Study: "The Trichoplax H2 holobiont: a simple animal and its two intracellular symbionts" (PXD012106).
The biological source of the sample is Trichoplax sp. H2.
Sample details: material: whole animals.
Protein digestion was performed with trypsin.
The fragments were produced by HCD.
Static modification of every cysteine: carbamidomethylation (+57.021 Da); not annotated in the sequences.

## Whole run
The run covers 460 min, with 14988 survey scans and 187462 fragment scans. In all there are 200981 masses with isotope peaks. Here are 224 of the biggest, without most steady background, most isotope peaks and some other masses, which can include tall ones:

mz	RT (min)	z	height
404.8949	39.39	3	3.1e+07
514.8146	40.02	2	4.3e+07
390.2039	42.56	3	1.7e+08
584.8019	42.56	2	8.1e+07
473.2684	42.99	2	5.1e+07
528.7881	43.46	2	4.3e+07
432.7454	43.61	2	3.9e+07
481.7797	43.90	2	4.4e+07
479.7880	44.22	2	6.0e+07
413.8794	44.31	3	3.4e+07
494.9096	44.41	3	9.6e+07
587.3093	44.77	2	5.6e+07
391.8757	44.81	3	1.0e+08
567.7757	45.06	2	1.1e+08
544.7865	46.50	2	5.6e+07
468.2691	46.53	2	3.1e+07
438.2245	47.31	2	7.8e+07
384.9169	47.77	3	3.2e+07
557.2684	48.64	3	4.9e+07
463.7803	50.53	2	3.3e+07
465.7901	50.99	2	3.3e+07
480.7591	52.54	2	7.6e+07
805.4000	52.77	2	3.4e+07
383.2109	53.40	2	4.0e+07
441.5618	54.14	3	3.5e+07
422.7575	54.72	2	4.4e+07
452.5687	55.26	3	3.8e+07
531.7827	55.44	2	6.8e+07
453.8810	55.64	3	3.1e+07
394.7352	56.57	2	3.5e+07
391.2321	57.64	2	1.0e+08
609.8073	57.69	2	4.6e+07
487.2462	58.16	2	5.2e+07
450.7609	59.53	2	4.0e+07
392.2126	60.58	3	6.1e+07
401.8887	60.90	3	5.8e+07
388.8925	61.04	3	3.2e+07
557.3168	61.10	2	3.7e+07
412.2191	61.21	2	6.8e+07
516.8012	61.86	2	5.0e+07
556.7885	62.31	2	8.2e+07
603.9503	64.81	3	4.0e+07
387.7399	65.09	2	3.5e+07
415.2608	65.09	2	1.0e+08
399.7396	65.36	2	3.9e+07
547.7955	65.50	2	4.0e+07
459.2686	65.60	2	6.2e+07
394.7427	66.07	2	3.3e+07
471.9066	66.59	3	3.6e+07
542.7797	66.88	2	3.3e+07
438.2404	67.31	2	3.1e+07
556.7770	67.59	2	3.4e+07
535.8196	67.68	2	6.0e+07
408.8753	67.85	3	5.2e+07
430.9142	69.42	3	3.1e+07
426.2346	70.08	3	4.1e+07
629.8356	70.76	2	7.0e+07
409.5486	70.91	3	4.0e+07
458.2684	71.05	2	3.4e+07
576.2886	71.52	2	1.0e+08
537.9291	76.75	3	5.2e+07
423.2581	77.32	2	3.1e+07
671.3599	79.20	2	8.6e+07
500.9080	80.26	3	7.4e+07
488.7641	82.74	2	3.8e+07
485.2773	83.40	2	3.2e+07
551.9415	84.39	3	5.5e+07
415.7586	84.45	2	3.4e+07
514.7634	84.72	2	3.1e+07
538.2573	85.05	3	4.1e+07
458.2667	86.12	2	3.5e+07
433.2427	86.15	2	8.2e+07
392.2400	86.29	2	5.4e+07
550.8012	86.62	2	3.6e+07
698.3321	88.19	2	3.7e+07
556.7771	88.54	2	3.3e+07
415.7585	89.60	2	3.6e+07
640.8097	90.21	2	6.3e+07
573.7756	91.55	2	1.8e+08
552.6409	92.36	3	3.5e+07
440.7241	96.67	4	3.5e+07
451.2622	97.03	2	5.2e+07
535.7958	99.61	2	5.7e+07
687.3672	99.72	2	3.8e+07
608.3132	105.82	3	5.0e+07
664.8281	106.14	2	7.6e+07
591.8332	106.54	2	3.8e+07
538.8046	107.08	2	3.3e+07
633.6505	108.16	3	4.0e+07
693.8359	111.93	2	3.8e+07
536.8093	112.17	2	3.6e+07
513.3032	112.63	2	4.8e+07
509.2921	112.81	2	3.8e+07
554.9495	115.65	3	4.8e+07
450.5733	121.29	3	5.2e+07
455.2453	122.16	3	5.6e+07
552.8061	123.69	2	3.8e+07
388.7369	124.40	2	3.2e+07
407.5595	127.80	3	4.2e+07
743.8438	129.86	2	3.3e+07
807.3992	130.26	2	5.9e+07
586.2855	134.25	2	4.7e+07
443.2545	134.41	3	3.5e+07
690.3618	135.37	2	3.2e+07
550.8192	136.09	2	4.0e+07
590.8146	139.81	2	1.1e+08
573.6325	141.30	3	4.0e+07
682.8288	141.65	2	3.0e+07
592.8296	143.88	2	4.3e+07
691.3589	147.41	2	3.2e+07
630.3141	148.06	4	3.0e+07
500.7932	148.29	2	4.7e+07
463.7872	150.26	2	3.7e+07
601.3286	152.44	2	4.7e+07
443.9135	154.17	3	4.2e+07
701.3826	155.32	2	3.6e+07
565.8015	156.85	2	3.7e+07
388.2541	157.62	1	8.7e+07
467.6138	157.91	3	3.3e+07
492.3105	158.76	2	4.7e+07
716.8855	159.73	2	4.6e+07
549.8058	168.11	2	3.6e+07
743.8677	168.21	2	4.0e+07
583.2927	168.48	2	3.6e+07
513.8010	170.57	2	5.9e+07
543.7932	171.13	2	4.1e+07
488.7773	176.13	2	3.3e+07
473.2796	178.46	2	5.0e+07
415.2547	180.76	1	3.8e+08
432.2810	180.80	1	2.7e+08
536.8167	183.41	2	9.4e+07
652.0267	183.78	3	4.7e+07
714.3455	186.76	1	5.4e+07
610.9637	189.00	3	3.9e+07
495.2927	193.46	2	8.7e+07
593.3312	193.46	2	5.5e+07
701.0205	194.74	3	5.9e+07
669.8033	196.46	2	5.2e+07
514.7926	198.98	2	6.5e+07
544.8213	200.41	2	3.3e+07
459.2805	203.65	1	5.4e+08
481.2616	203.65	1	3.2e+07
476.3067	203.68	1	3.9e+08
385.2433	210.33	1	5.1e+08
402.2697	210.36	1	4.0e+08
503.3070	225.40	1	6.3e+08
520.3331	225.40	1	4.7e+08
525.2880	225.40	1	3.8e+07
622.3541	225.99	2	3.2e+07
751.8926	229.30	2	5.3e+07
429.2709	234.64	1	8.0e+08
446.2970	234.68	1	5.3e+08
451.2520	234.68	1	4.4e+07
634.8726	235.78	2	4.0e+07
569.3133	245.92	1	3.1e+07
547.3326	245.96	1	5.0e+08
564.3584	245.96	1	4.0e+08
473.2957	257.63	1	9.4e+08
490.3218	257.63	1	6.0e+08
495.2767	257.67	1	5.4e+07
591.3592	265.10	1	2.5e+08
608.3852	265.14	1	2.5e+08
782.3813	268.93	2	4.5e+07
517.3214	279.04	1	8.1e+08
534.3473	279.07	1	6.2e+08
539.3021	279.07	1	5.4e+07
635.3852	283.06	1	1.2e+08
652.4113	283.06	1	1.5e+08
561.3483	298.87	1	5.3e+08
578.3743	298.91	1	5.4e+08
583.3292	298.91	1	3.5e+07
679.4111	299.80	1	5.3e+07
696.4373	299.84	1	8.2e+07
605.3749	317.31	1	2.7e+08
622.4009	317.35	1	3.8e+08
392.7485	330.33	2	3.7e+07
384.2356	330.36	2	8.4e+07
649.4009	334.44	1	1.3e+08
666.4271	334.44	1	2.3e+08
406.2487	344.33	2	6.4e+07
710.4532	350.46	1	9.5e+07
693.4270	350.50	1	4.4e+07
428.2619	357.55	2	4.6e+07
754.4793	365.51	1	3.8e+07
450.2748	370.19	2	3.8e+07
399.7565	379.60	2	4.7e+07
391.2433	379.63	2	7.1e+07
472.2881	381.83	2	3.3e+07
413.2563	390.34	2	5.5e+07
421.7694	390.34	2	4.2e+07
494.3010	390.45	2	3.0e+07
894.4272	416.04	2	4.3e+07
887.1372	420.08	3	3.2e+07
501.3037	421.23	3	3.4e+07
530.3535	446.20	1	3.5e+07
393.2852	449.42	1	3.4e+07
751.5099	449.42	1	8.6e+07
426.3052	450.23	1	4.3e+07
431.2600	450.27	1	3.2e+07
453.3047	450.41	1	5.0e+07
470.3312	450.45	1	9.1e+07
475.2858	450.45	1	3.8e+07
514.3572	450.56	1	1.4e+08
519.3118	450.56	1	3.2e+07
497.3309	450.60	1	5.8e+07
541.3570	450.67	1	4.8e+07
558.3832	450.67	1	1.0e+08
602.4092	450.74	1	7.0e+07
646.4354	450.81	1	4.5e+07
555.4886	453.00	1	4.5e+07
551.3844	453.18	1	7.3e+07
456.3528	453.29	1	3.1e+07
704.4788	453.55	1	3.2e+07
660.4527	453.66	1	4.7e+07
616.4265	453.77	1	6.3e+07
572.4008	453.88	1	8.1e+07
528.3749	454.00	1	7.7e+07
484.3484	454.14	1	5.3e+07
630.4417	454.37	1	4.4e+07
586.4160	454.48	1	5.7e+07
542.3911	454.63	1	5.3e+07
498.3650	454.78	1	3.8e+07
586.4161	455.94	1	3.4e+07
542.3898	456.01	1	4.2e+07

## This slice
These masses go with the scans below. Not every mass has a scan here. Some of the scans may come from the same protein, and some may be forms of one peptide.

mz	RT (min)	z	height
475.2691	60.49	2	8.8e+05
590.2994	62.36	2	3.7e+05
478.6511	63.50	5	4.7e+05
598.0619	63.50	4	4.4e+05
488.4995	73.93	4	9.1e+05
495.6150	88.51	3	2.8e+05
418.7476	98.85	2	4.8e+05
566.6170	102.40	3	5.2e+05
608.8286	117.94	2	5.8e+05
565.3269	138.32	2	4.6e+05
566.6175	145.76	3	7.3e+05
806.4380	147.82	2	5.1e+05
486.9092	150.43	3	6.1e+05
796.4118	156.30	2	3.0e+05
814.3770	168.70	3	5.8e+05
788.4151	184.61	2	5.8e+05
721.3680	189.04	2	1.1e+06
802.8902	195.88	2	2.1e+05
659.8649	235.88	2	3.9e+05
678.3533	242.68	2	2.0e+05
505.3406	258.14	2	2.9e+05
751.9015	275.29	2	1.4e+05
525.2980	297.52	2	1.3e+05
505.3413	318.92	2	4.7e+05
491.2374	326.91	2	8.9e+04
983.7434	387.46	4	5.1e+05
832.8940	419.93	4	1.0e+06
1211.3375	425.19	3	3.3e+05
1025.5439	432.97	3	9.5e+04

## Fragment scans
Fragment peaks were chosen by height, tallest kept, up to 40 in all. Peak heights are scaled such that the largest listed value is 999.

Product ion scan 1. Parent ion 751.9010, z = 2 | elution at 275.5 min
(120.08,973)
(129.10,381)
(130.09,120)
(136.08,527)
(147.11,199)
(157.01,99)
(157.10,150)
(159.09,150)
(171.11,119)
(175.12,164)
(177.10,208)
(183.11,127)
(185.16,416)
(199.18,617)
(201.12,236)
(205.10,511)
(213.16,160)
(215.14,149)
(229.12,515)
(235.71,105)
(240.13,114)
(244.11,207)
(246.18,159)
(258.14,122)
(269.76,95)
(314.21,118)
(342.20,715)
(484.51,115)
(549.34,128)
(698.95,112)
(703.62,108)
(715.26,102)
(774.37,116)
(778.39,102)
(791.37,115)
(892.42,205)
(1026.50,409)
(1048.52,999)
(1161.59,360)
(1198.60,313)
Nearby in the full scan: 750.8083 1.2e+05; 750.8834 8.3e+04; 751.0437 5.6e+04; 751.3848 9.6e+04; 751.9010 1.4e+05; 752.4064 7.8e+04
Proposed peptide: IDIIGVTDLSDDVK, 99%
Protein: Nucleolar GTP-binding protein 1 (TRIADDRAFT_50895, B3S8I7, Trichoplax adhaerens)
Assigned peaks: y(1) 147.11 | y(2) 246.18 | y(8) 892.42 | y(10) 1048.52 | y(11) 1161.59 | b(2) 229.12 | b(3) 342.20 | y(1)-18 129.10 | y(1)-17 130.09 | a(2) 201.12 | a(3) 314.21 | int(GVT-18) 240.13 | int(GVT) 258.14

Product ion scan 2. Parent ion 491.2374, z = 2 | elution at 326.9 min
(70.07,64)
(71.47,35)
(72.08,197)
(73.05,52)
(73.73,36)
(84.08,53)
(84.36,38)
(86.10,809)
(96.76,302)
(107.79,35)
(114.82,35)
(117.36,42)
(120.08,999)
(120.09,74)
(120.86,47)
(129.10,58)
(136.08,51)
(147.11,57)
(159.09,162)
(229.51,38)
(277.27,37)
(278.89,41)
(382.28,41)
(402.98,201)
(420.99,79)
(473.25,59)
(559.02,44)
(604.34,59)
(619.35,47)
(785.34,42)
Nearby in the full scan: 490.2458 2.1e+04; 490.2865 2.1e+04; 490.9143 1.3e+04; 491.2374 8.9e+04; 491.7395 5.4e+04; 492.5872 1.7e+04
Proposed peptide: none found

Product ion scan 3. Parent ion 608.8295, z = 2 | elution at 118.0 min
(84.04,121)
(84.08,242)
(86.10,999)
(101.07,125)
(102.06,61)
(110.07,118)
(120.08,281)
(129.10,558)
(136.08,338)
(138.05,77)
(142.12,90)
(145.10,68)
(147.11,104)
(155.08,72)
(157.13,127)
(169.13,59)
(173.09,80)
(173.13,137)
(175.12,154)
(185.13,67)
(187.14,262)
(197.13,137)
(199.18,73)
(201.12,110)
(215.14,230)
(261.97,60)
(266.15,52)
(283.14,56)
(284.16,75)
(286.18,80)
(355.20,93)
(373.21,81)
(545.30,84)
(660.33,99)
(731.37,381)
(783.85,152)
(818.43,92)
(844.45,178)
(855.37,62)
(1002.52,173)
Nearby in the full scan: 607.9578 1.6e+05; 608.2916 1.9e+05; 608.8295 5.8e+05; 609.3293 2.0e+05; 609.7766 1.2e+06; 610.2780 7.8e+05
Proposed peptide: LTSALADEQIR, 99%
Protein: AAA+ ATPase domain-containing protein (TRIADDRAFT_18356, B3RI91, Trichoplax adhaerens)
Assigned peaks: y(1) 175.12 | y(4) 545.30 | y(5) 660.33 | y(6) 731.37 | y(7) 844.45 | y(9) 1002.52 | b(2) 215.14 | b(4) 373.21 | b(2)-18 197.13 | b(3)-18 284.16 | b(4)-18 355.20 | a(2) 187.14 | int(AL-28) 157.13 | int(AL) 185.13 | imm(E-18) 84.04 | imm(L/I) 86.10 | imm(Q) 101.07 | imm(E) 102.06

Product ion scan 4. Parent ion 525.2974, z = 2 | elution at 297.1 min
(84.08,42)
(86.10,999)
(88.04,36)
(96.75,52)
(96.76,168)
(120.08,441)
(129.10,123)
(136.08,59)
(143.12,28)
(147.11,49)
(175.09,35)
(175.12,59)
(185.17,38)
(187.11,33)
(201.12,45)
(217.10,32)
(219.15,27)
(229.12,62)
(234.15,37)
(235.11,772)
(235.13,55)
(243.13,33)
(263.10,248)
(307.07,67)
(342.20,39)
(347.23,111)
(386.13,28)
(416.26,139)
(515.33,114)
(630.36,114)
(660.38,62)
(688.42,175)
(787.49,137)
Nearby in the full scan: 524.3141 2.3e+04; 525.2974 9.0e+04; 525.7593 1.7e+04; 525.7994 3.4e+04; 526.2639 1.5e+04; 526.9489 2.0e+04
Proposed peptide: DFVDIILSK, 99%
Protein: Nucleolar GTP-binding protein 1 (TRIADDRAFT_50895, B3S8I7, Trichoplax adhaerens)
Assigned peaks: y(1) 147.11 | y(2) 234.15 | y(3) 347.23 | y(6) 688.42 | y(7) 787.49 | b(2) 263.10 | y(1)-18 129.10 | a(1) 88.04 | a(2) 235.11 | int(LS) 201.12 | int(DI) 229.12 | int(DII) 342.20 | imm(K-17) 84.08 | imm(L/I) 86.10 | imm(F) 120.08

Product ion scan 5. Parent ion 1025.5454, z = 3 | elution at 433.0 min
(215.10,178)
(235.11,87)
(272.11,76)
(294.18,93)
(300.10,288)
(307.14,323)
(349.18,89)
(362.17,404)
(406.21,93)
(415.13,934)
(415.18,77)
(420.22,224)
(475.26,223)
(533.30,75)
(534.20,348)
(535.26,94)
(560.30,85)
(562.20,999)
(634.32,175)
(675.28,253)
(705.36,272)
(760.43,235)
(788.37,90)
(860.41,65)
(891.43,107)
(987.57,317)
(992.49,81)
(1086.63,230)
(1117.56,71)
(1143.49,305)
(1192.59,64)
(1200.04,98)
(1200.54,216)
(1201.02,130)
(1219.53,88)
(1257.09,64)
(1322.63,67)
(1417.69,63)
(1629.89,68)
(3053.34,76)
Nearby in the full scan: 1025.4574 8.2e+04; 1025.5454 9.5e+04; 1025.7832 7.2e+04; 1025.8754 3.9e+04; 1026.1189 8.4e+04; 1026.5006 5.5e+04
Proposed peptide: DVFILGGTDDIQGILDDSLVNINLIASSR at M+1, 90%
Protein: AAA+ ATPase domain-containing protein (TRIADDRAFT_18356, B3RI91, Trichoplax adhaerens)
Assigned peaks: y(3) 349.18 | y(4) 420.22 | y(5) 533.30 | y(7) 760.43 | y(9) 987.57 | y(10) 1086.63 | y(15) 1629.89 | b(2) 215.10 | b(3) 362.17 | b(4) 475.26

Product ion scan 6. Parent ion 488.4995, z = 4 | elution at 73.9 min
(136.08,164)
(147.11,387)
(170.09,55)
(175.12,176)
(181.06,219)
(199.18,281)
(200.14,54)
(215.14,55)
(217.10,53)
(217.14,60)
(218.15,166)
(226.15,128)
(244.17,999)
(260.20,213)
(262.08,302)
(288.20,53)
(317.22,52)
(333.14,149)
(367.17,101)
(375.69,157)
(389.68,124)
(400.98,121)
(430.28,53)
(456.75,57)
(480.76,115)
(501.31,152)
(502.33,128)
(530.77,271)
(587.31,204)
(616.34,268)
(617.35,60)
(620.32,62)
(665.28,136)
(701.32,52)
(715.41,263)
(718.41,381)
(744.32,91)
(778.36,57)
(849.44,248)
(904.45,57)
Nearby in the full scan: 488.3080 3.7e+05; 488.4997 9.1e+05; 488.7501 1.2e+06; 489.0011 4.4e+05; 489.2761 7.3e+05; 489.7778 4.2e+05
Proposed peptide: unidentified

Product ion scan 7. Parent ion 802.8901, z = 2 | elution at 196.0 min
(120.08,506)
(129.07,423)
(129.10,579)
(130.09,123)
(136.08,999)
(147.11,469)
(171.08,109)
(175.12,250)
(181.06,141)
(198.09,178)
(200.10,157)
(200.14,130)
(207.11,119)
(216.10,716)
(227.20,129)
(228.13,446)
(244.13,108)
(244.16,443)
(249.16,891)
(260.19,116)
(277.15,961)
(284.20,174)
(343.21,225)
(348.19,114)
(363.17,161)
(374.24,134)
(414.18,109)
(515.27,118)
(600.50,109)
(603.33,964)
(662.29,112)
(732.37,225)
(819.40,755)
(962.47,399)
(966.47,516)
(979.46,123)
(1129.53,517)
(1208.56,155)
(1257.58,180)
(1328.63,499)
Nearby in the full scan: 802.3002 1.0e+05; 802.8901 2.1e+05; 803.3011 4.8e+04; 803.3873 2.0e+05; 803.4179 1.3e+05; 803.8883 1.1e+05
Proposed peptide: IYAQYFSEPYPAR, 99%
Protein: 2-iminobutanoate/2-iminopropanoate deaminase (TRIADDRAFT_64080, B3S2N3, Trichoplax adhaerens)
Assigned peaks: y(1) 175.12 | y(3) 343.21 | y(5) 603.33 | y(6) 732.37 | y(7) 819.40 | y(8) 966.47 | y(9) 1129.53 | y(10) 1257.58 | y(11) 1328.63 | b(2) 277.15 | b(3) 348.19 | a(2) 249.16 | int(AQ) 200.10 | int(YAQ) 363.17 | imm(F) 120.08 | imm(Y) 136.08

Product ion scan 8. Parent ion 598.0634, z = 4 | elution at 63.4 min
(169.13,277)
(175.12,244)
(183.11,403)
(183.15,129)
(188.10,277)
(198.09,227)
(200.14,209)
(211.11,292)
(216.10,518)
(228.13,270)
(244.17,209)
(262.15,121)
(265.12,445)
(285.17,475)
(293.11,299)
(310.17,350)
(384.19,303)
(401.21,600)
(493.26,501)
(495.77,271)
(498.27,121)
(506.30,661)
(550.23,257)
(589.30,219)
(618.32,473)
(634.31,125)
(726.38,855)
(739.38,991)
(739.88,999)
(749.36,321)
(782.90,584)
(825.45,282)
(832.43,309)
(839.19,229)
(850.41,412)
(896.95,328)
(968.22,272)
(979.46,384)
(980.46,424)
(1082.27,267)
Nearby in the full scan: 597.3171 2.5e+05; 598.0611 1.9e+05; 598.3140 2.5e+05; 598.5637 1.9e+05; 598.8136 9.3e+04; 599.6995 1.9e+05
Proposed peptide: KGSQPVEVSPIEHSHRDPVYK, 90%
Protein: Uncharacterized protein (TRIADDRAFT_20628, B3RPX3, Trichoplax adhaerens)
Assigned peaks: y(2) 310.17 | y(4) 506.30 | y(10)^2+ 634.31 | y(12)^2+ 739.38 | y(12)^3+ 493.26 | y(13)^2+ 782.90 | y(14)^2+ 832.43 | y(15)^2+ 896.95 | b(4) 401.21 | b(5) 498.27 | b(7) 726.38 | b(8) 825.45 | b(4)-17 384.19 | int(SQ-28) 188.10 | int(SQ-18) 198.09 | int(SQ) 216.10 | y(12)^2+ 13C 739.88

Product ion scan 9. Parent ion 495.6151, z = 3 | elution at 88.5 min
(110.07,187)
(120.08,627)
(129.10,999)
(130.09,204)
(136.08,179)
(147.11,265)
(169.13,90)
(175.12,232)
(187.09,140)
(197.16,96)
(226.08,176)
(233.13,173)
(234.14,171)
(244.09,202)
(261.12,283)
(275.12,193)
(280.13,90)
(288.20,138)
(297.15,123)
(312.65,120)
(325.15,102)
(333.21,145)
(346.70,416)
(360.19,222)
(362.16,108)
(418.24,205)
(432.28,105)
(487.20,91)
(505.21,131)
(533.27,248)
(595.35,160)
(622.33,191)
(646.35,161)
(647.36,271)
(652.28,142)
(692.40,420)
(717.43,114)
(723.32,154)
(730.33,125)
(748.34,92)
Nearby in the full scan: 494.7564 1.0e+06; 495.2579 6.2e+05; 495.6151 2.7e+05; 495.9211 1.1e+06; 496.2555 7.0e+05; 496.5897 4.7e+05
Proposed peptide: KLPDKLDITQGEK, 55%
Protein: AAA+ ATPase domain-containing protein (TRIADDRAFT_18356, B3RI91, Trichoplax adhaerens), if the peptide is right
Assigned peaks: y(1) 147.11 | y(11)^2+ 622.33 | y(1)-18 129.10 | y(1)-17 130.09
Apparently also in the isolation window: HHETFAAPYVVSK (3+), giving y(2) 234.14 | b(2) 275.12 | y(3) 333.21 | y(4) 432.28 | b(4) 505.21 | y(5) 595.35 | b(5) 652.28 | y(6) 692.40 | b(6) 723.32

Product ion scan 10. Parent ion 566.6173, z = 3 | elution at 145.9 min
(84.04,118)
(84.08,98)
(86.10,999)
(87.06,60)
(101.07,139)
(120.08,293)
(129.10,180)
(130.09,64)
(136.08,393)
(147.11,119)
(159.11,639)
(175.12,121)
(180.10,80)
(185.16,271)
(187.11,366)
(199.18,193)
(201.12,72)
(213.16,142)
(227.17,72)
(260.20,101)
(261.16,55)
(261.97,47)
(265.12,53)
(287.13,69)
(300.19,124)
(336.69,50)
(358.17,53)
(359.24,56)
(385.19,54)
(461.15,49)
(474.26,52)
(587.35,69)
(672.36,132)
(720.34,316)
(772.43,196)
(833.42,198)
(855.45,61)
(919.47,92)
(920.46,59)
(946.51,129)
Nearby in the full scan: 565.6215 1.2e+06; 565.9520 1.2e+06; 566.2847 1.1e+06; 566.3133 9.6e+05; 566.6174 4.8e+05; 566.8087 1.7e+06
Proposed peptide: TLEIQSHEDDVNAVK, 45%
Protein: Uncharacterized protein (TRIADDRAFT_59895, B3S6R1, Trichoplax adhaerens), if the peptide is right
Assigned peaks: y(1) 147.11 | y(3)^2+ 159.11 | b(6) 672.36 | y(1)-18 129.10 | y(1)-17 130.09 | y(3)-17 300.19 | b(8)-18 920.46 | imm(E-18) 84.04 | imm(K-17) 84.08 | imm(L/I) 86.10 | imm(N) 87.06 | imm(Q) 101.07
Apparently also in the isolation window: VLM(+15.99)GQIDLAR (2+), giving y(1) 175.12 | b(2) 213.16 | y(3) 359.24 | y(4) 474.26 | y(5) 587.35 | y(7) 772.43 | y(8) 919.47

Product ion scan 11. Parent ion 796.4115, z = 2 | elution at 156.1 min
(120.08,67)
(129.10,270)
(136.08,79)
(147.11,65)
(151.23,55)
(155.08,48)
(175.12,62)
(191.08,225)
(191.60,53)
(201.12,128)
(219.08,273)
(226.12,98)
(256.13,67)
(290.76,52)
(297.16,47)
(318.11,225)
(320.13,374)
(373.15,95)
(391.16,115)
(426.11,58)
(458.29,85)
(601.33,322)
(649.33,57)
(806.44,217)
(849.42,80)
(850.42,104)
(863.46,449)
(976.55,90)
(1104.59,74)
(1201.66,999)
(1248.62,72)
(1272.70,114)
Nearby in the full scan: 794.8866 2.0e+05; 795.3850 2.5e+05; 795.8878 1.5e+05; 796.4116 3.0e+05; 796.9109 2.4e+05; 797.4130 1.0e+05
Proposed peptide: TAM(+15.99)APGAIGPYSQALK, 90%
Protein: 2-iminobutanoate/2-iminopropanoate deaminase (TRIADDRAFT_64080, B3S2N3, Trichoplax adhaerens)
Assigned peaks: y(1) 147.11 | y(7) 806.44 | y(8) 863.46 | y(9) 976.55 | y(11) 1104.59 | y(12) 1201.66 | y(12)^2+ 601.33 | y(13) 1272.70 | b(3) 320.13 | b(4) 391.16 | y(1)-18 129.10 | b(2)-18 155.08 | b(3)-64 256.13 | b(4)-18 373.15 | int(AM(+15.99)-28) 191.08 | int(AM(+15.99)) 219.08 | int(APG) 226.12 | imm(Y) 136.08

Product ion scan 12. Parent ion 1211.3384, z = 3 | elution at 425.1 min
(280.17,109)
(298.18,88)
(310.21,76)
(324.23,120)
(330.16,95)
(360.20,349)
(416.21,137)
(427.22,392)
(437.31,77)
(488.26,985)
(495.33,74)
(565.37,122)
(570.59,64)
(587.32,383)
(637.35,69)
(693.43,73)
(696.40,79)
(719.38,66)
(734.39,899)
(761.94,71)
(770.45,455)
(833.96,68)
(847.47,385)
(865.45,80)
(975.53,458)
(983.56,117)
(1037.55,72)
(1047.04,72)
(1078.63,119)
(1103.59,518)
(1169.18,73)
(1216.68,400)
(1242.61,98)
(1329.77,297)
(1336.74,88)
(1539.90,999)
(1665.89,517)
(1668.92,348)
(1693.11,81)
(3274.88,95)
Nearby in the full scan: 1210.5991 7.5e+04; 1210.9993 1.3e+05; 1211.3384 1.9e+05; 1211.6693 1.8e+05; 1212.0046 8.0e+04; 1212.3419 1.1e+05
Proposed peptide: IGKPVLLEEVEETLDPSLEPILLQQIFVQQGR at M+1, 99%
Protein: AAA+ ATPase domain-containing protein (TRIADDRAFT_18356, B3RI91, Trichoplax adhaerens)
Assigned peaks: y(3) 360.20 | y(4) 488.26 | y(5) 587.32 | y(6) 734.39 | y(7) 847.47 | y(8) 975.53 | y(9) 1103.59 | y(10) 1216.68 | y(11) 1329.77 | y(13) 1539.90 | y(13)^2+ 770.45 | y(14) 1668.92 | y(17)^2+ 983.56 | b(5) 495.33 | b(10) 1078.63 | b(12) 1336.74 | b(13)^2+ 719.38 | b(15) 1665.89 | y(13)-17^2+ 761.94 | b(19)-18^2+ 1037.55 | int(PSL-18) 280.17 | int(PSL) 298.18 | int(PVL) 310.21 | int(PIL) 324.23 | int(TLD) 330.16 | int(TLDP) 427.22 | int(PILL) 437.31 | int(PILLQ) 565.37 | int(PSLEPI) 637.35

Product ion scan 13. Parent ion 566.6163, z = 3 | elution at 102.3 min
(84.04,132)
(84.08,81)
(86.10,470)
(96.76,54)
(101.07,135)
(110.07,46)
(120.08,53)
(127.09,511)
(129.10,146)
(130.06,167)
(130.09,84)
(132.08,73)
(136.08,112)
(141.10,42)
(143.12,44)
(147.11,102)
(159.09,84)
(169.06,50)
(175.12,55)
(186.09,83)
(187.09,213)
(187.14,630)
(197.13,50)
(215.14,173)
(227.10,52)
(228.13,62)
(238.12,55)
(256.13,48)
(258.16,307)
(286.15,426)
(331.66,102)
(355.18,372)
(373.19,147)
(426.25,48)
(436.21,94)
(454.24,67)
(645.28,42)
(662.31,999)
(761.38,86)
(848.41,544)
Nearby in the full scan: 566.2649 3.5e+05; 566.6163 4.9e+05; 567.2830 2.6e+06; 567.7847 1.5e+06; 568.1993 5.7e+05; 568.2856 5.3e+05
Proposed peptide: TLEIQSHEDDVNAVK, 60%
Protein: Uncharacterized protein (TRIADDRAFT_59895, B3S6R1, Trichoplax adhaerens), if the peptide is right
Assigned peaks: y(1) 147.11 | b(2) 215.14 | y(1)-18 129.10 | y(1)-17 130.09 | y(8)-18^2+ 436.21 | b(2)-18 197.13 | a(2) 187.14 | imm(E-18) 84.04 | imm(K-17) 84.08 | imm(L/I) 86.10 | imm(Q) 101.07 | imm(H) 110.07
Apparently also in the isolation window: VWSVPESSSR (2+), giving y(1) 175.12 | b(2) 286.15 | b(3) 373.19 | y(6) 662.31 | y(7) 761.38 | y(8) 848.41

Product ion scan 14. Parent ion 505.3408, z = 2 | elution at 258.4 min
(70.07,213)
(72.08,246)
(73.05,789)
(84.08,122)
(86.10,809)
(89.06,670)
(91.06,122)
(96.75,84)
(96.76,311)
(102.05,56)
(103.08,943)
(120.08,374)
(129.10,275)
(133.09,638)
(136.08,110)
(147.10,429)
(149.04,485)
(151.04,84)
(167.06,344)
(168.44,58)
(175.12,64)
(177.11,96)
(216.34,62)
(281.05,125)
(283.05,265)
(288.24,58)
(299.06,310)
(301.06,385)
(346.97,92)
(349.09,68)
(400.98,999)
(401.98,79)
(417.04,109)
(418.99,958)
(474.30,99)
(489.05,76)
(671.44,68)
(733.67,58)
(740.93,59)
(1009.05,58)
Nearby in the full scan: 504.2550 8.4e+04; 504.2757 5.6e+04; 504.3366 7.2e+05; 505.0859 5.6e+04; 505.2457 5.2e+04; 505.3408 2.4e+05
Proposed peptide: KPILIALNK, 60%
Protein: Nucleolar GTP-binding protein 1 (TRIADDRAFT_50895, B3S8I7, Trichoplax adhaerens), if the peptide is right
Assigned peaks: y(6) 671.44 | y(1)-18 129.10 | imm(P) 70.07 | imm(K-17) 84.08 | imm(L/I) 86.10

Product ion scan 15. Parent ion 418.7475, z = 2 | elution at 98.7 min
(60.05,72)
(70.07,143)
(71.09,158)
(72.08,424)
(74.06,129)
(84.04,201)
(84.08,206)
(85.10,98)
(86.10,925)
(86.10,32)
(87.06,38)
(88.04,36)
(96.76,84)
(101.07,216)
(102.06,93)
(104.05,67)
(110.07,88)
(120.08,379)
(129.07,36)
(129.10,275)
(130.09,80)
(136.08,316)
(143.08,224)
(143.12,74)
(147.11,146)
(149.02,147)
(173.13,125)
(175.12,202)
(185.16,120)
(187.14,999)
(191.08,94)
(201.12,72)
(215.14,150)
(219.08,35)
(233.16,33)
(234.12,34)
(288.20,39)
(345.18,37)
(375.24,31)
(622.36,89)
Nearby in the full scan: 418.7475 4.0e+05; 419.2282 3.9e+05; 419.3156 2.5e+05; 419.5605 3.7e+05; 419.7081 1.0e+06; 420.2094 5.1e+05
Proposed peptide: TIFLQSK, 85%
Protein: Uncharacterized protein (TRIADDRAFT_20628, B3RPX3, Trichoplax adhaerens)
Assigned peaks: y(1) 147.11 | y(5) 622.36 | b(2) 215.14 | y(1)-18 129.10 | y(1)-17 130.09 | y(3)-17 345.18 | a(1) 74.06 | a(2) 187.14 | imm(S) 60.05 | imm(Q-17) 84.04 | imm(K-17) 84.08 | imm(L/I) 86.10 | imm(Q) 101.07 | imm(F) 120.08

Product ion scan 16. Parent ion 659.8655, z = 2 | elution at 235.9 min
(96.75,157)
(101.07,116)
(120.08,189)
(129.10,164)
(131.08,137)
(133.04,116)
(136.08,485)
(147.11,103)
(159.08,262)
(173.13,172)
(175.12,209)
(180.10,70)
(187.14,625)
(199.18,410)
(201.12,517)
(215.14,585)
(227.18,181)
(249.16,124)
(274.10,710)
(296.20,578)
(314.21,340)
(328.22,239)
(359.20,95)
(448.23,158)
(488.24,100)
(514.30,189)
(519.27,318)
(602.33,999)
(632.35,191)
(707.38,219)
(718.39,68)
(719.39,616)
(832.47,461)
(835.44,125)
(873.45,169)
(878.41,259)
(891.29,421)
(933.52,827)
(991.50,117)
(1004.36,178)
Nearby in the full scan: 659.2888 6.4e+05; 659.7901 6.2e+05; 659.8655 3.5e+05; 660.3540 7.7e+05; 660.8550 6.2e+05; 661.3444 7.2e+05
Proposed peptide: TILICGFPNVGK, 99%
Protein: Nucleolar GTP-binding protein 1 (TRIADDRAFT_50895, B3S8I7, Trichoplax adhaerens)
Assigned peaks: y(1) 147.11 | y(5) 514.30 | y(7) 718.39 | y(8) 878.41 | y(9) 991.50 | b(2) 215.14 | b(3) 328.22 | y(1)-18 129.10 | a(2) 187.14 | imm(F) 120.08 | imm(C(cam)) 133.04
Apparently also in the isolation window: SADITLSIACLR (2+), giving b(2) 159.08 | y(1) 175.12 | b(3) 274.10 | y(3) 448.23 | b(5) 488.24 | y(4) 519.27 | y(5) 632.35 | y(6) 719.39 | y(7) 832.47 | y(8) 933.52

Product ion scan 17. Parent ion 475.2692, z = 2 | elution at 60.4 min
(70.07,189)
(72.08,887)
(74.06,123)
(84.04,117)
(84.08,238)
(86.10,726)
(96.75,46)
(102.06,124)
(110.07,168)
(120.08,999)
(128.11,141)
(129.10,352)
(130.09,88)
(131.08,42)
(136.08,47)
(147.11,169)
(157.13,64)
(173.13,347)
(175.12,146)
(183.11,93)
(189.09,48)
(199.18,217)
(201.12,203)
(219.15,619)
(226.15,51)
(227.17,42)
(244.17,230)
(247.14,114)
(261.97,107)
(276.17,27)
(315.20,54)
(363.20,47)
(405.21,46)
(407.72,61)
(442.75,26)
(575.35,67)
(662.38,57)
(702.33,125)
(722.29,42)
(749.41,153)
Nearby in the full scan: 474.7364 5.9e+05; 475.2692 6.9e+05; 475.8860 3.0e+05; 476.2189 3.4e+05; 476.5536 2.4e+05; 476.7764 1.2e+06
Proposed peptide: VTSSVISTR, 99%
Protein: AAA+ ATPase domain-containing protein (TRIADDRAFT_18356, B3RI91, Trichoplax adhaerens)
Assigned peaks: y(1) 175.12 | y(2) 276.17 | y(3) 363.20 | y(5) 575.35 | y(6) 662.38 | y(7) 749.41 | b(2) 201.12 | b(2)-18 183.11 | a(2) 173.13 | imm(V) 72.08 | imm(T) 74.06 | imm(L/I) 86.10

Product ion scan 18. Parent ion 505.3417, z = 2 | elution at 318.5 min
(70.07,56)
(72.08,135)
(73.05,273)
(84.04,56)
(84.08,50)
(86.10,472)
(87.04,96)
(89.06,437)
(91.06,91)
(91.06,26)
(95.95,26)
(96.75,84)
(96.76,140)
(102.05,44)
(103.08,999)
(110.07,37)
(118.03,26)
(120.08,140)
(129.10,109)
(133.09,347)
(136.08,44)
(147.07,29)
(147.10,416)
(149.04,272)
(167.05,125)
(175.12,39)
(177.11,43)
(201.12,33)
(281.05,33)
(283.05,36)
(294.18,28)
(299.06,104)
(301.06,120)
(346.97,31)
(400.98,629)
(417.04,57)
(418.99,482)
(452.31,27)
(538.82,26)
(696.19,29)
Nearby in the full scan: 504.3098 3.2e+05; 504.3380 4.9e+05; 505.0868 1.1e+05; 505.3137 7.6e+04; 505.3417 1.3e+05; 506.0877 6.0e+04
Proposed peptide: KPILIALNK, 60%
Protein: Nucleolar GTP-binding protein 1 (TRIADDRAFT_50895, B3S8I7, Trichoplax adhaerens), if the peptide is right
Assigned peaks: y(1)-18 129.10 | imm(P) 70.07 | imm(K-17) 84.08 | imm(L/I) 86.10

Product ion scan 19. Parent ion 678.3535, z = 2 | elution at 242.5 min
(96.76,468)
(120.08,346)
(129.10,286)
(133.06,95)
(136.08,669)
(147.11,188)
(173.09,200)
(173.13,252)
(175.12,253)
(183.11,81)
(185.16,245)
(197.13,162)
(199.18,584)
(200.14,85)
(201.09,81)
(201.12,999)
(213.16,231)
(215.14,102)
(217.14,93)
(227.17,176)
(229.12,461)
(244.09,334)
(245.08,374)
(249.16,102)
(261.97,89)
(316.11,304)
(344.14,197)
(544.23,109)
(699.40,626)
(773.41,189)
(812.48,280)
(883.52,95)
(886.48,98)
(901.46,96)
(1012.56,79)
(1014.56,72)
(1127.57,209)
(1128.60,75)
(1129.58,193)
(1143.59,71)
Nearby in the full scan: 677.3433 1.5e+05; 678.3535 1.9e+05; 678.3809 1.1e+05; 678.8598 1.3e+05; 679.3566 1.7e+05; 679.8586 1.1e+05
Proposed peptide: DLDEALPALEAAK, 99%
Protein: AAA+ ATPase domain-containing protein (TRIADDRAFT_18356, B3RI91, Trichoplax adhaerens)
Assigned peaks: y(1) 147.11 | y(7) 699.40 | y(8) 812.48 | y(9) 883.52 | y(10) 1012.56 | b(2) 229.12 | b(3) 344.14 | b(5) 544.23 | y(1)-18 129.10 | y(2)-18 200.14 | a(2) 201.12 | int(DEA) 316.11

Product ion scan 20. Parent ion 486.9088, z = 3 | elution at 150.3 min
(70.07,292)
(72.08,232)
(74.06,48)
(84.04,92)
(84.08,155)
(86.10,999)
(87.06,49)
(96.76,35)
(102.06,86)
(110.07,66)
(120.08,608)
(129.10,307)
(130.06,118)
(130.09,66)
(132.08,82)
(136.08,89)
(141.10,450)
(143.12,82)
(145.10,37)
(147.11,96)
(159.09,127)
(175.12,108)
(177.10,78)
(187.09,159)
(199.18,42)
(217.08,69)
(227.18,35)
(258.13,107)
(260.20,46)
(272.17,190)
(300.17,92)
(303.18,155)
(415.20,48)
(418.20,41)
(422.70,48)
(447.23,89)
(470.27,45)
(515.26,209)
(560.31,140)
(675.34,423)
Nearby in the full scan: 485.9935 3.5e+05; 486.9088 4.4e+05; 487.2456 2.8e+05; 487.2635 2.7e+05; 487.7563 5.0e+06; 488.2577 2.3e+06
Proposed peptide: TATHISWFPDGAR, 90%
Protein: Uncharacterized protein (TRIADDRAFT_20628, B3RPX3, Trichoplax adhaerens)
Assigned peaks: y(1) 175.12 | y(3) 303.18 | y(4) 418.20 | y(5) 515.26 | y(5)^2+ 258.13 | a(1) 74.06 | a(2) 145.10 | imm(P) 70.07 | imm(L/I) 86.10 | imm(H) 110.07 | imm(F) 120.08 | imm(W) 159.09

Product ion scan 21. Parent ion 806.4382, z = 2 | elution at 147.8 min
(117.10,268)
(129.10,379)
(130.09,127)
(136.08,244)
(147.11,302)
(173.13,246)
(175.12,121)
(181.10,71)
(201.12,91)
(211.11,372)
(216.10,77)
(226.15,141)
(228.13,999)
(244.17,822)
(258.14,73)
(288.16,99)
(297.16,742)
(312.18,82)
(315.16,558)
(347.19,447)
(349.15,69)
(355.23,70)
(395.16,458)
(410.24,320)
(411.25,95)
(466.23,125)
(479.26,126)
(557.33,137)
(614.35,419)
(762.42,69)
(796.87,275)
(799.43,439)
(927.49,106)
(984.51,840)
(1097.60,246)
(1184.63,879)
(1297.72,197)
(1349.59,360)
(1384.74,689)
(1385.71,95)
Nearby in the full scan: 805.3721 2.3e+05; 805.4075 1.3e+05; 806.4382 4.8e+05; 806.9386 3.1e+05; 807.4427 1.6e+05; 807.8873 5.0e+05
Proposed peptide: VQSISLGQGQGPIAEK, 99%
Protein: AAA+ ATPase domain-containing protein (TRIADDRAFT_18356, B3RI91, Trichoplax adhaerens)
Assigned peaks: y(1) 147.11 | y(3) 347.19 | y(5) 557.33 | y(6) 614.35 | y(8) 799.43 | y(9) 927.49 | y(10) 984.51 | y(11) 1097.60 | y(12) 1184.63 | y(13) 1297.72 | y(14) 1384.74 | b(2) 228.13 | b(3) 315.16 | y(1)-18 129.10 | y(1)-17 130.09 | y(2)-18 258.14 | b(2)-17 211.11 | b(3)-18 297.16 | b(4)-18 410.24 | int(SI-28) 173.13 | int(SI) 201.12 | int(QS) 216.10 | int(SIS) 288.16

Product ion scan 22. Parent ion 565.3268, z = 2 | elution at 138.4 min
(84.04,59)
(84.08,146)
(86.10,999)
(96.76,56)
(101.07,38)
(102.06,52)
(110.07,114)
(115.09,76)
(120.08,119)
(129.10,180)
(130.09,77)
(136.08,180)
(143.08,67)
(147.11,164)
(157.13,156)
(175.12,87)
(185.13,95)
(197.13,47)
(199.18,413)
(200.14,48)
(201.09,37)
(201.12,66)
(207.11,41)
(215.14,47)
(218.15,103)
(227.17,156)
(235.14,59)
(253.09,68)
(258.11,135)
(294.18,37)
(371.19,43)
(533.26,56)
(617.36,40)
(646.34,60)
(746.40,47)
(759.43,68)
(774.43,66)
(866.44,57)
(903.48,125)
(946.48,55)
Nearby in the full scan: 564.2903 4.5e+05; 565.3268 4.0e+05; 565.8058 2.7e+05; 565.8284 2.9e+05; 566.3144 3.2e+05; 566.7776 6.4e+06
Proposed peptide: LLETNELVAK, 90%
Protein: AAA+ ATPase domain-containing protein (TRIADDRAFT_18356, B3RI91, Trichoplax adhaerens)
Assigned peaks: y(1) 147.11 | y(2) 218.15 | y(7) 774.43 | y(8) 903.48 | b(2) 227.17 | y(1)-18 129.10 | y(1)-17 130.09 | y(2)-18 200.14 | y(2)-17 201.12 | a(2) 199.18 | imm(E-18) 84.04 | imm(K-17) 84.08 | imm(L/I) 86.10 | imm(E) 102.06

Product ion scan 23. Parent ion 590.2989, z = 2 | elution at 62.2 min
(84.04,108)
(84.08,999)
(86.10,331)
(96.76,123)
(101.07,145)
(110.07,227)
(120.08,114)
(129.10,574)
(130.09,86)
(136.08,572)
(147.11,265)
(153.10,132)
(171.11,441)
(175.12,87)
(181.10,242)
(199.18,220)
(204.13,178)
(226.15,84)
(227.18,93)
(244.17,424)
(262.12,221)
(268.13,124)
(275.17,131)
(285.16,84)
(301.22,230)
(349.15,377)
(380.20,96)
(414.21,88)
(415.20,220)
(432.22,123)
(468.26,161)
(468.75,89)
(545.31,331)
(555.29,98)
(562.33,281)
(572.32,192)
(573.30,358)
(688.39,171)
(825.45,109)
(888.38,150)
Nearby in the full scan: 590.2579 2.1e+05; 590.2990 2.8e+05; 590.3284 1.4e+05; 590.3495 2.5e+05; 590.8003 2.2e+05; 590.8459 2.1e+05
Proposed peptide: GVNHVEGGWPK, 60%
Protein: Uncharacterized protein (TRIADDRAFT_20628, B3RPX3, Trichoplax adhaerens), if the peptide is right
Assigned peaks: y(1) 147.11 | y(2) 244.17 | y(1)-17 130.09 | y(2)-18 226.15 | a(2) 129.10 | imm(E-18) 84.04 | imm(K-17) 84.08 | imm(H) 110.07

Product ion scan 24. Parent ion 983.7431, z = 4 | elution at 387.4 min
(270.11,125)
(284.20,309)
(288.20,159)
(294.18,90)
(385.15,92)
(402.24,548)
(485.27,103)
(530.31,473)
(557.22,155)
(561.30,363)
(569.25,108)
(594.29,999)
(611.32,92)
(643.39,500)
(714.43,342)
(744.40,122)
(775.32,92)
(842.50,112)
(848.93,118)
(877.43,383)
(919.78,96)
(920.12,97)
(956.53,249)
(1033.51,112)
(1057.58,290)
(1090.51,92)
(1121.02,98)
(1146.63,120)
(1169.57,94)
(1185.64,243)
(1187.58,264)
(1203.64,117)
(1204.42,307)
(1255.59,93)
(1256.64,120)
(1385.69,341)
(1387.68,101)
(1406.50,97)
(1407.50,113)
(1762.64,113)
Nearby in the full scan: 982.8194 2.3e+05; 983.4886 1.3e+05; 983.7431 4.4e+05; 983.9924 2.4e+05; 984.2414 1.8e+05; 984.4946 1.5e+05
Proposed peptide: VGNTLYLSGQIGLSPESNEFAGPDVEAQTNQALQNIR at M+1, 85%
Protein: 2-iminobutanoate/2-iminopropanoate deaminase (TRIADDRAFT_64080, B3S2N3, Trichoplax adhaerens)
Assigned peaks: y(2) 288.20 | y(3) 402.24 | y(4) 530.31 | y(5) 643.39 | y(6) 714.43 | y(7) 842.50 | y(8) 956.53 | y(9) 1057.58 | y(10) 1185.64 | y(12) 1385.69 | y(15)^2+ 848.93 | b(5) 485.27 | b(11) 1146.63 | b(12) 1203.64 | y(23)-18^2+ 1255.59 | b(7)-17 744.40 | int(GPD) 270.11 | int(IGL) 284.20 | int(PESNE) 557.22

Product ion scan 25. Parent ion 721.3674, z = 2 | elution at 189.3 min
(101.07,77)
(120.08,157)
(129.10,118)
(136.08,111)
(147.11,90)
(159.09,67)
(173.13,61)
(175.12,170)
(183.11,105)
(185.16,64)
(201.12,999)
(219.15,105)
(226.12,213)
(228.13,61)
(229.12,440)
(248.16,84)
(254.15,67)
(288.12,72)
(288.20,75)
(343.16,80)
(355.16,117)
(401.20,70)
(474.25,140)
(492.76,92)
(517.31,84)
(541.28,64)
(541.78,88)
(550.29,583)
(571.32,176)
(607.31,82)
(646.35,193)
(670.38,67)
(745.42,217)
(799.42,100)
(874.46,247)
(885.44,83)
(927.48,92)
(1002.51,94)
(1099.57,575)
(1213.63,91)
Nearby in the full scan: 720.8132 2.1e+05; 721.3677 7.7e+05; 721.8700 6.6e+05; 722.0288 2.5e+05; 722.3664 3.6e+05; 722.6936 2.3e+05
Proposed peptide: DINPQEVEQTIR, 99%
Protein: Uncharacterized protein (TRIADDRAFT_20628, B3RPX3, Trichoplax adhaerens)
Assigned peaks: y(1) 175.12 | y(2) 288.20 | y(4) 517.31 | y(5) 646.35 | y(6) 745.42 | y(7) 874.46 | y(8) 1002.51 | y(9) 1099.57 | y(9)^2+ 550.29 | y(10)^2+ 607.31 | b(2) 229.12 | b(3) 343.16 | y(8)-18^2+ 492.76 | y(9)-18^2+ 541.28 | y(9)-17^2+ 541.78 | a(2) 201.12 | int(PQ) 226.12 | int(IN) 228.13 | int(PQE) 355.16 | imm(Q) 101.07

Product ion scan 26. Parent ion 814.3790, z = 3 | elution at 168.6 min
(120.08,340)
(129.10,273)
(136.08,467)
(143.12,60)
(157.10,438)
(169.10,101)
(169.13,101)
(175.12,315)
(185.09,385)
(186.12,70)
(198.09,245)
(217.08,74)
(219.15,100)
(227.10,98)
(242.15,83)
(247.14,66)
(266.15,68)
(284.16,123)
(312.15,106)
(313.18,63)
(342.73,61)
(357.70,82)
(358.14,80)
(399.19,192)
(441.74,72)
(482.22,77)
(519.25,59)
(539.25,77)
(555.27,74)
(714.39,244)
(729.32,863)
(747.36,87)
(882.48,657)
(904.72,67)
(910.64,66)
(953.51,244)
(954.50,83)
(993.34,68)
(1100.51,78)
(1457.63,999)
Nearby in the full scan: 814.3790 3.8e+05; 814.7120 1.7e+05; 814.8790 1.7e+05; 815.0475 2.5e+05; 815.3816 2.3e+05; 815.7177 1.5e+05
Proposed peptide: SPVDTGIQSVPEMSEHEVNTER, 90%
Protein: Uncharacterized protein (TRIADDRAFT_20628, B3RPX3, Trichoplax adhaerens)
Assigned peaks: y(1) 175.12 | y(4) 519.25 | y(6) 747.36 | y(9) 1100.51 | y(12) 1457.63 | y(12)^2+ 729.32 | b(2) 185.09 | b(3) 284.16 | b(4) 399.19 | b(3)-18 266.15 | b(5)-18 482.22 | b(6)-18 539.25 | a(2) 157.10 | int(DT) 217.08 | int(PE) 227.10 | int(IQ) 242.15 | int(PVD) 312.15 | int(PEM) 358.14

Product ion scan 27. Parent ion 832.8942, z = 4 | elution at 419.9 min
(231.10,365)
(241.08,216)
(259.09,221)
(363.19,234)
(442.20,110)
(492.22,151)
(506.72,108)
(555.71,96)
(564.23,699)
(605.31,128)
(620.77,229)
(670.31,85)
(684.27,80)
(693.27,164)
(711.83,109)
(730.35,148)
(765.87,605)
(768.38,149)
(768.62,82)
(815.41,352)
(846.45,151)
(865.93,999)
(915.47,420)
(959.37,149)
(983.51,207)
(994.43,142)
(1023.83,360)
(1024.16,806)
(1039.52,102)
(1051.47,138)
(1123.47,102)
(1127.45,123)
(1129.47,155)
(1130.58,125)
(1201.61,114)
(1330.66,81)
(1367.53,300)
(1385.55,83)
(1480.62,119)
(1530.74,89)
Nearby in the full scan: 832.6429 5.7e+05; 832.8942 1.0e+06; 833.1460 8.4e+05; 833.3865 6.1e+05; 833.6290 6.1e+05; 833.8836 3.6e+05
Proposed peptide: EEPNQREEEEDLVTVAEEAFHQIIESEK at M+1, 99%
Protein: Uncharacterized protein (TRIADDRAFT_20628, B3RPX3, Trichoplax adhaerens)
Assigned peaks: y(3) 363.19 | y(4) 492.22 | y(5) 605.31 | y(7) 846.45 | y(8) 983.51 | y(9) 1130.58 | y(10) 1201.61 | y(11) 1330.66 | y(12)^2+ 730.35 | y(13) 1530.74 | y(13)^2+ 765.87 | y(14)^2+ 815.41 | y(15)^2+ 865.93 | y(16)^2+ 915.47 | y(26)^3+ 1023.83 | b(2) 259.09 | b(7)^2+ 442.20 | b(8)^2+ 506.72 | b(11)^2+ 693.27 | b(2)-18 241.08 | b(9)-18 1123.47 | b(11)-18 1367.53 | b(11)-18^2+ 684.27 | b(12)-18 1480.62 | a(2) 231.10 | y(26)^3+ 13C 1024.16

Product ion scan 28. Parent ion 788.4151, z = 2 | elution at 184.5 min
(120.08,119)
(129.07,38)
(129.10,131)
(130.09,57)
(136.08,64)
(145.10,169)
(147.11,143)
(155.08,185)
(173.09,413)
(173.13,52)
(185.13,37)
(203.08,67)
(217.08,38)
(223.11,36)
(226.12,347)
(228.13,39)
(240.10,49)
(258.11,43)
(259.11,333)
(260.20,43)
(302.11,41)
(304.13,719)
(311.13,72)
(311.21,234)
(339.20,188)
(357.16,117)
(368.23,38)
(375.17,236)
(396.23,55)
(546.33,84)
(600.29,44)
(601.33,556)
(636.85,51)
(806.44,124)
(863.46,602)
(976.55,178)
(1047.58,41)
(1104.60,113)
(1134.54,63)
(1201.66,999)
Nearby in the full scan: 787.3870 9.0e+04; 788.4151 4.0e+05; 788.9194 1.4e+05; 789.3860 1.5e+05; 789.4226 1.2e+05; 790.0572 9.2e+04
Compared with scan 11, the neutral mass is about 15.99 Da lighter. The peaks in common include that scan's y(1), y(7), y(8), y(9), y(11), y(12) and y(12)^2+. Shifted by that mass: that scan's b(3) to 304.13, b(4) to 375.17.
Proposed peptide: TAMAPGAIGPYSQALK, 99%
Protein: 2-iminobutanoate/2-iminopropanoate deaminase (TRIADDRAFT_64080, B3S2N3, Trichoplax adhaerens)
Assigned peaks: y(1) 147.11 | y(2) 260.20 | y(5) 546.33 | y(7) 806.44 | y(8) 863.46 | y(9) 976.55 | y(10) 1047.58 | y(11) 1104.60 | y(12) 1201.66 | y(12)^2+ 601.33 | y(13)^2+ 636.85 | b(2) 173.09 | b(3) 304.13 | b(4) 375.17 | b(7) 600.29 | y(1)-18 129.10 | y(1)-17 130.09 | b(2)-18 155.08 | b(4)-18 357.16 | a(2) 145.10 | int(GA) 129.07 | int(AI) 185.13 | int(AM) 203.08 | int(APG) 226.12 | int(PGAI) 339.20 | int(PGAIG) 396.23 | imm(Y) 136.08

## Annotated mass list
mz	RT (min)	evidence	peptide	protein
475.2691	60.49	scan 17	VTSSVISTR	AAA+ ATPase domain-containing protein (B3RI91)
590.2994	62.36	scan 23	GVNHVEGGWPK (uncertain)	Uncharacterized protein (B3RPX3), if the peptide is right
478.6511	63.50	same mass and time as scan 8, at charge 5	KGSQPVEVSPIEHSHRDPVYK	Uncharacterized protein (B3RPX3)
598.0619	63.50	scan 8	KGSQPVEVSPIEHSHRDPVYK	Uncharacterized protein (B3RPX3)
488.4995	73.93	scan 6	unknown	-
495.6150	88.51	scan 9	KLPDKLDITQGEK (uncertain)	AAA+ ATPase domain-containing protein (B3RI91), if the peptide is right
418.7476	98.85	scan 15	TIFLQSK	Uncharacterized protein (B3RPX3)
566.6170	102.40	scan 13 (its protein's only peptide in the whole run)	TLEIQSHEDDVNAVK (uncertain)	Uncharacterized protein (B3S6R1), if the peptide is right (rests on one peptide)
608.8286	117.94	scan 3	LTSALADEQIR	AAA+ ATPase domain-containing protein (B3RI91)
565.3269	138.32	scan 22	LLETNELVAK	AAA+ ATPase domain-containing protein (B3RI91)
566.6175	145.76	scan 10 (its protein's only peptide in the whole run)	TLEIQSHEDDVNAVK (only a guess)	Uncharacterized protein (B3S6R1), if the peptide is right (rests on one peptide)
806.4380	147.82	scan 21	VQSISLGQGQGPIAEK	AAA+ ATPase domain-containing protein (B3RI91)
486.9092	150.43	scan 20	TATHISWFPDGAR	Uncharacterized protein (B3RPX3)
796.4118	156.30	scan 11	TAM(+15.99)APGAIGPYSQALK	2-iminobutanoate/2-iminopropanoate deaminase (B3S2N3)
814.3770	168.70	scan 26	SPVDTGIQSVPEMSEHEVNTER	Uncharacterized protein (B3RPX3)
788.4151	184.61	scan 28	TAMAPGAIGPYSQALK	2-iminobutanoate/2-iminopropanoate deaminase (B3S2N3)
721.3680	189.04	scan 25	DINPQEVEQTIR	Uncharacterized protein (B3RPX3)
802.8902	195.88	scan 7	IYAQYFSEPYPAR	2-iminobutanoate/2-iminopropanoate deaminase (B3S2N3)
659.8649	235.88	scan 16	TILICGFPNVGK	Nucleolar GTP-binding protein 1 (B3S8I7)
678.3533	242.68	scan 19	DLDEALPALEAAK	AAA+ ATPase domain-containing protein (B3RI91)
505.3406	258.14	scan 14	KPILIALNK (uncertain)	Nucleolar GTP-binding protein 1 (B3S8I7), if the peptide is right
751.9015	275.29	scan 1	IDIIGVTDLSDDVK	Nucleolar GTP-binding protein 1 (B3S8I7)
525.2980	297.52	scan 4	DFVDIILSK	Nucleolar GTP-binding protein 1 (B3S8I7)
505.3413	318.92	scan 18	KPILIALNK (uncertain)	Nucleolar GTP-binding protein 1 (B3S8I7), if the peptide is right
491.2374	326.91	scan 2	unknown	-
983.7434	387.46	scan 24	VGNTLYLSGQIGLSPESNEFAGPDVEAQTNQALQNIR at M+1	2-iminobutanoate/2-iminopropanoate deaminase (B3S2N3)
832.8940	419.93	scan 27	EEPNQREEEEDLVTVAEEAFHQIIESEK at M+1	Uncharacterized protein (B3RPX3)
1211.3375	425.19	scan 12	IGKPVLLEEVEETLDPSLEPILLQQIFVQQGR at M+1	AAA+ ATPase domain-containing protein (B3RI91)
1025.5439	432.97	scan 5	DVFILGGTDDIQGILDDSLVNINLIASSR at M+1	AAA+ ATPase domain-containing protein (B3RI91)

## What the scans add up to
- Scans 1, 4 and 16: 3 peptides of Nucleolar GTP-binding protein 1 (TRIADDRAFT_50895, B3S8I7, Trichoplax adhaerens). These scans cover residues 20-28, 173-184 and 294-307 of its 633 residues. Scans 14 and 18 may belong here too.
- Scans 3, 5, 12, 17, 19, 21 and 22: 7 peptides of AAA+ ATPase domain-containing protein (TRIADDRAFT_18356, B3RI91, Trichoplax adhaerens). These scans cover residues 865-893, 2520-2529, 2593-2605, 2788-2798, 2939-2970, 3086-3094 and 3397-3412 of its 3984 residues. Scan 9 may belong here too.
- Scans 7, 11, 24 and 28: 3 peptides of 2-iminobutanoate/2-iminopropanoate deaminase (TRIADDRAFT_64080, B3S2N3, Trichoplax adhaerens). These scans cover residues 10-62 and 94-106 of its 131 residues.
- Scans 8, 15, 20, 25, 26 and 27: 6 peptides of Uncharacterized protein (TRIADDRAFT_20628, B3RPX3, Trichoplax adhaerens). These scans cover residues 45-66, 84-95, 163-175, 247-274 and 526-553 of its 610 residues. Scan 23 may belong here too.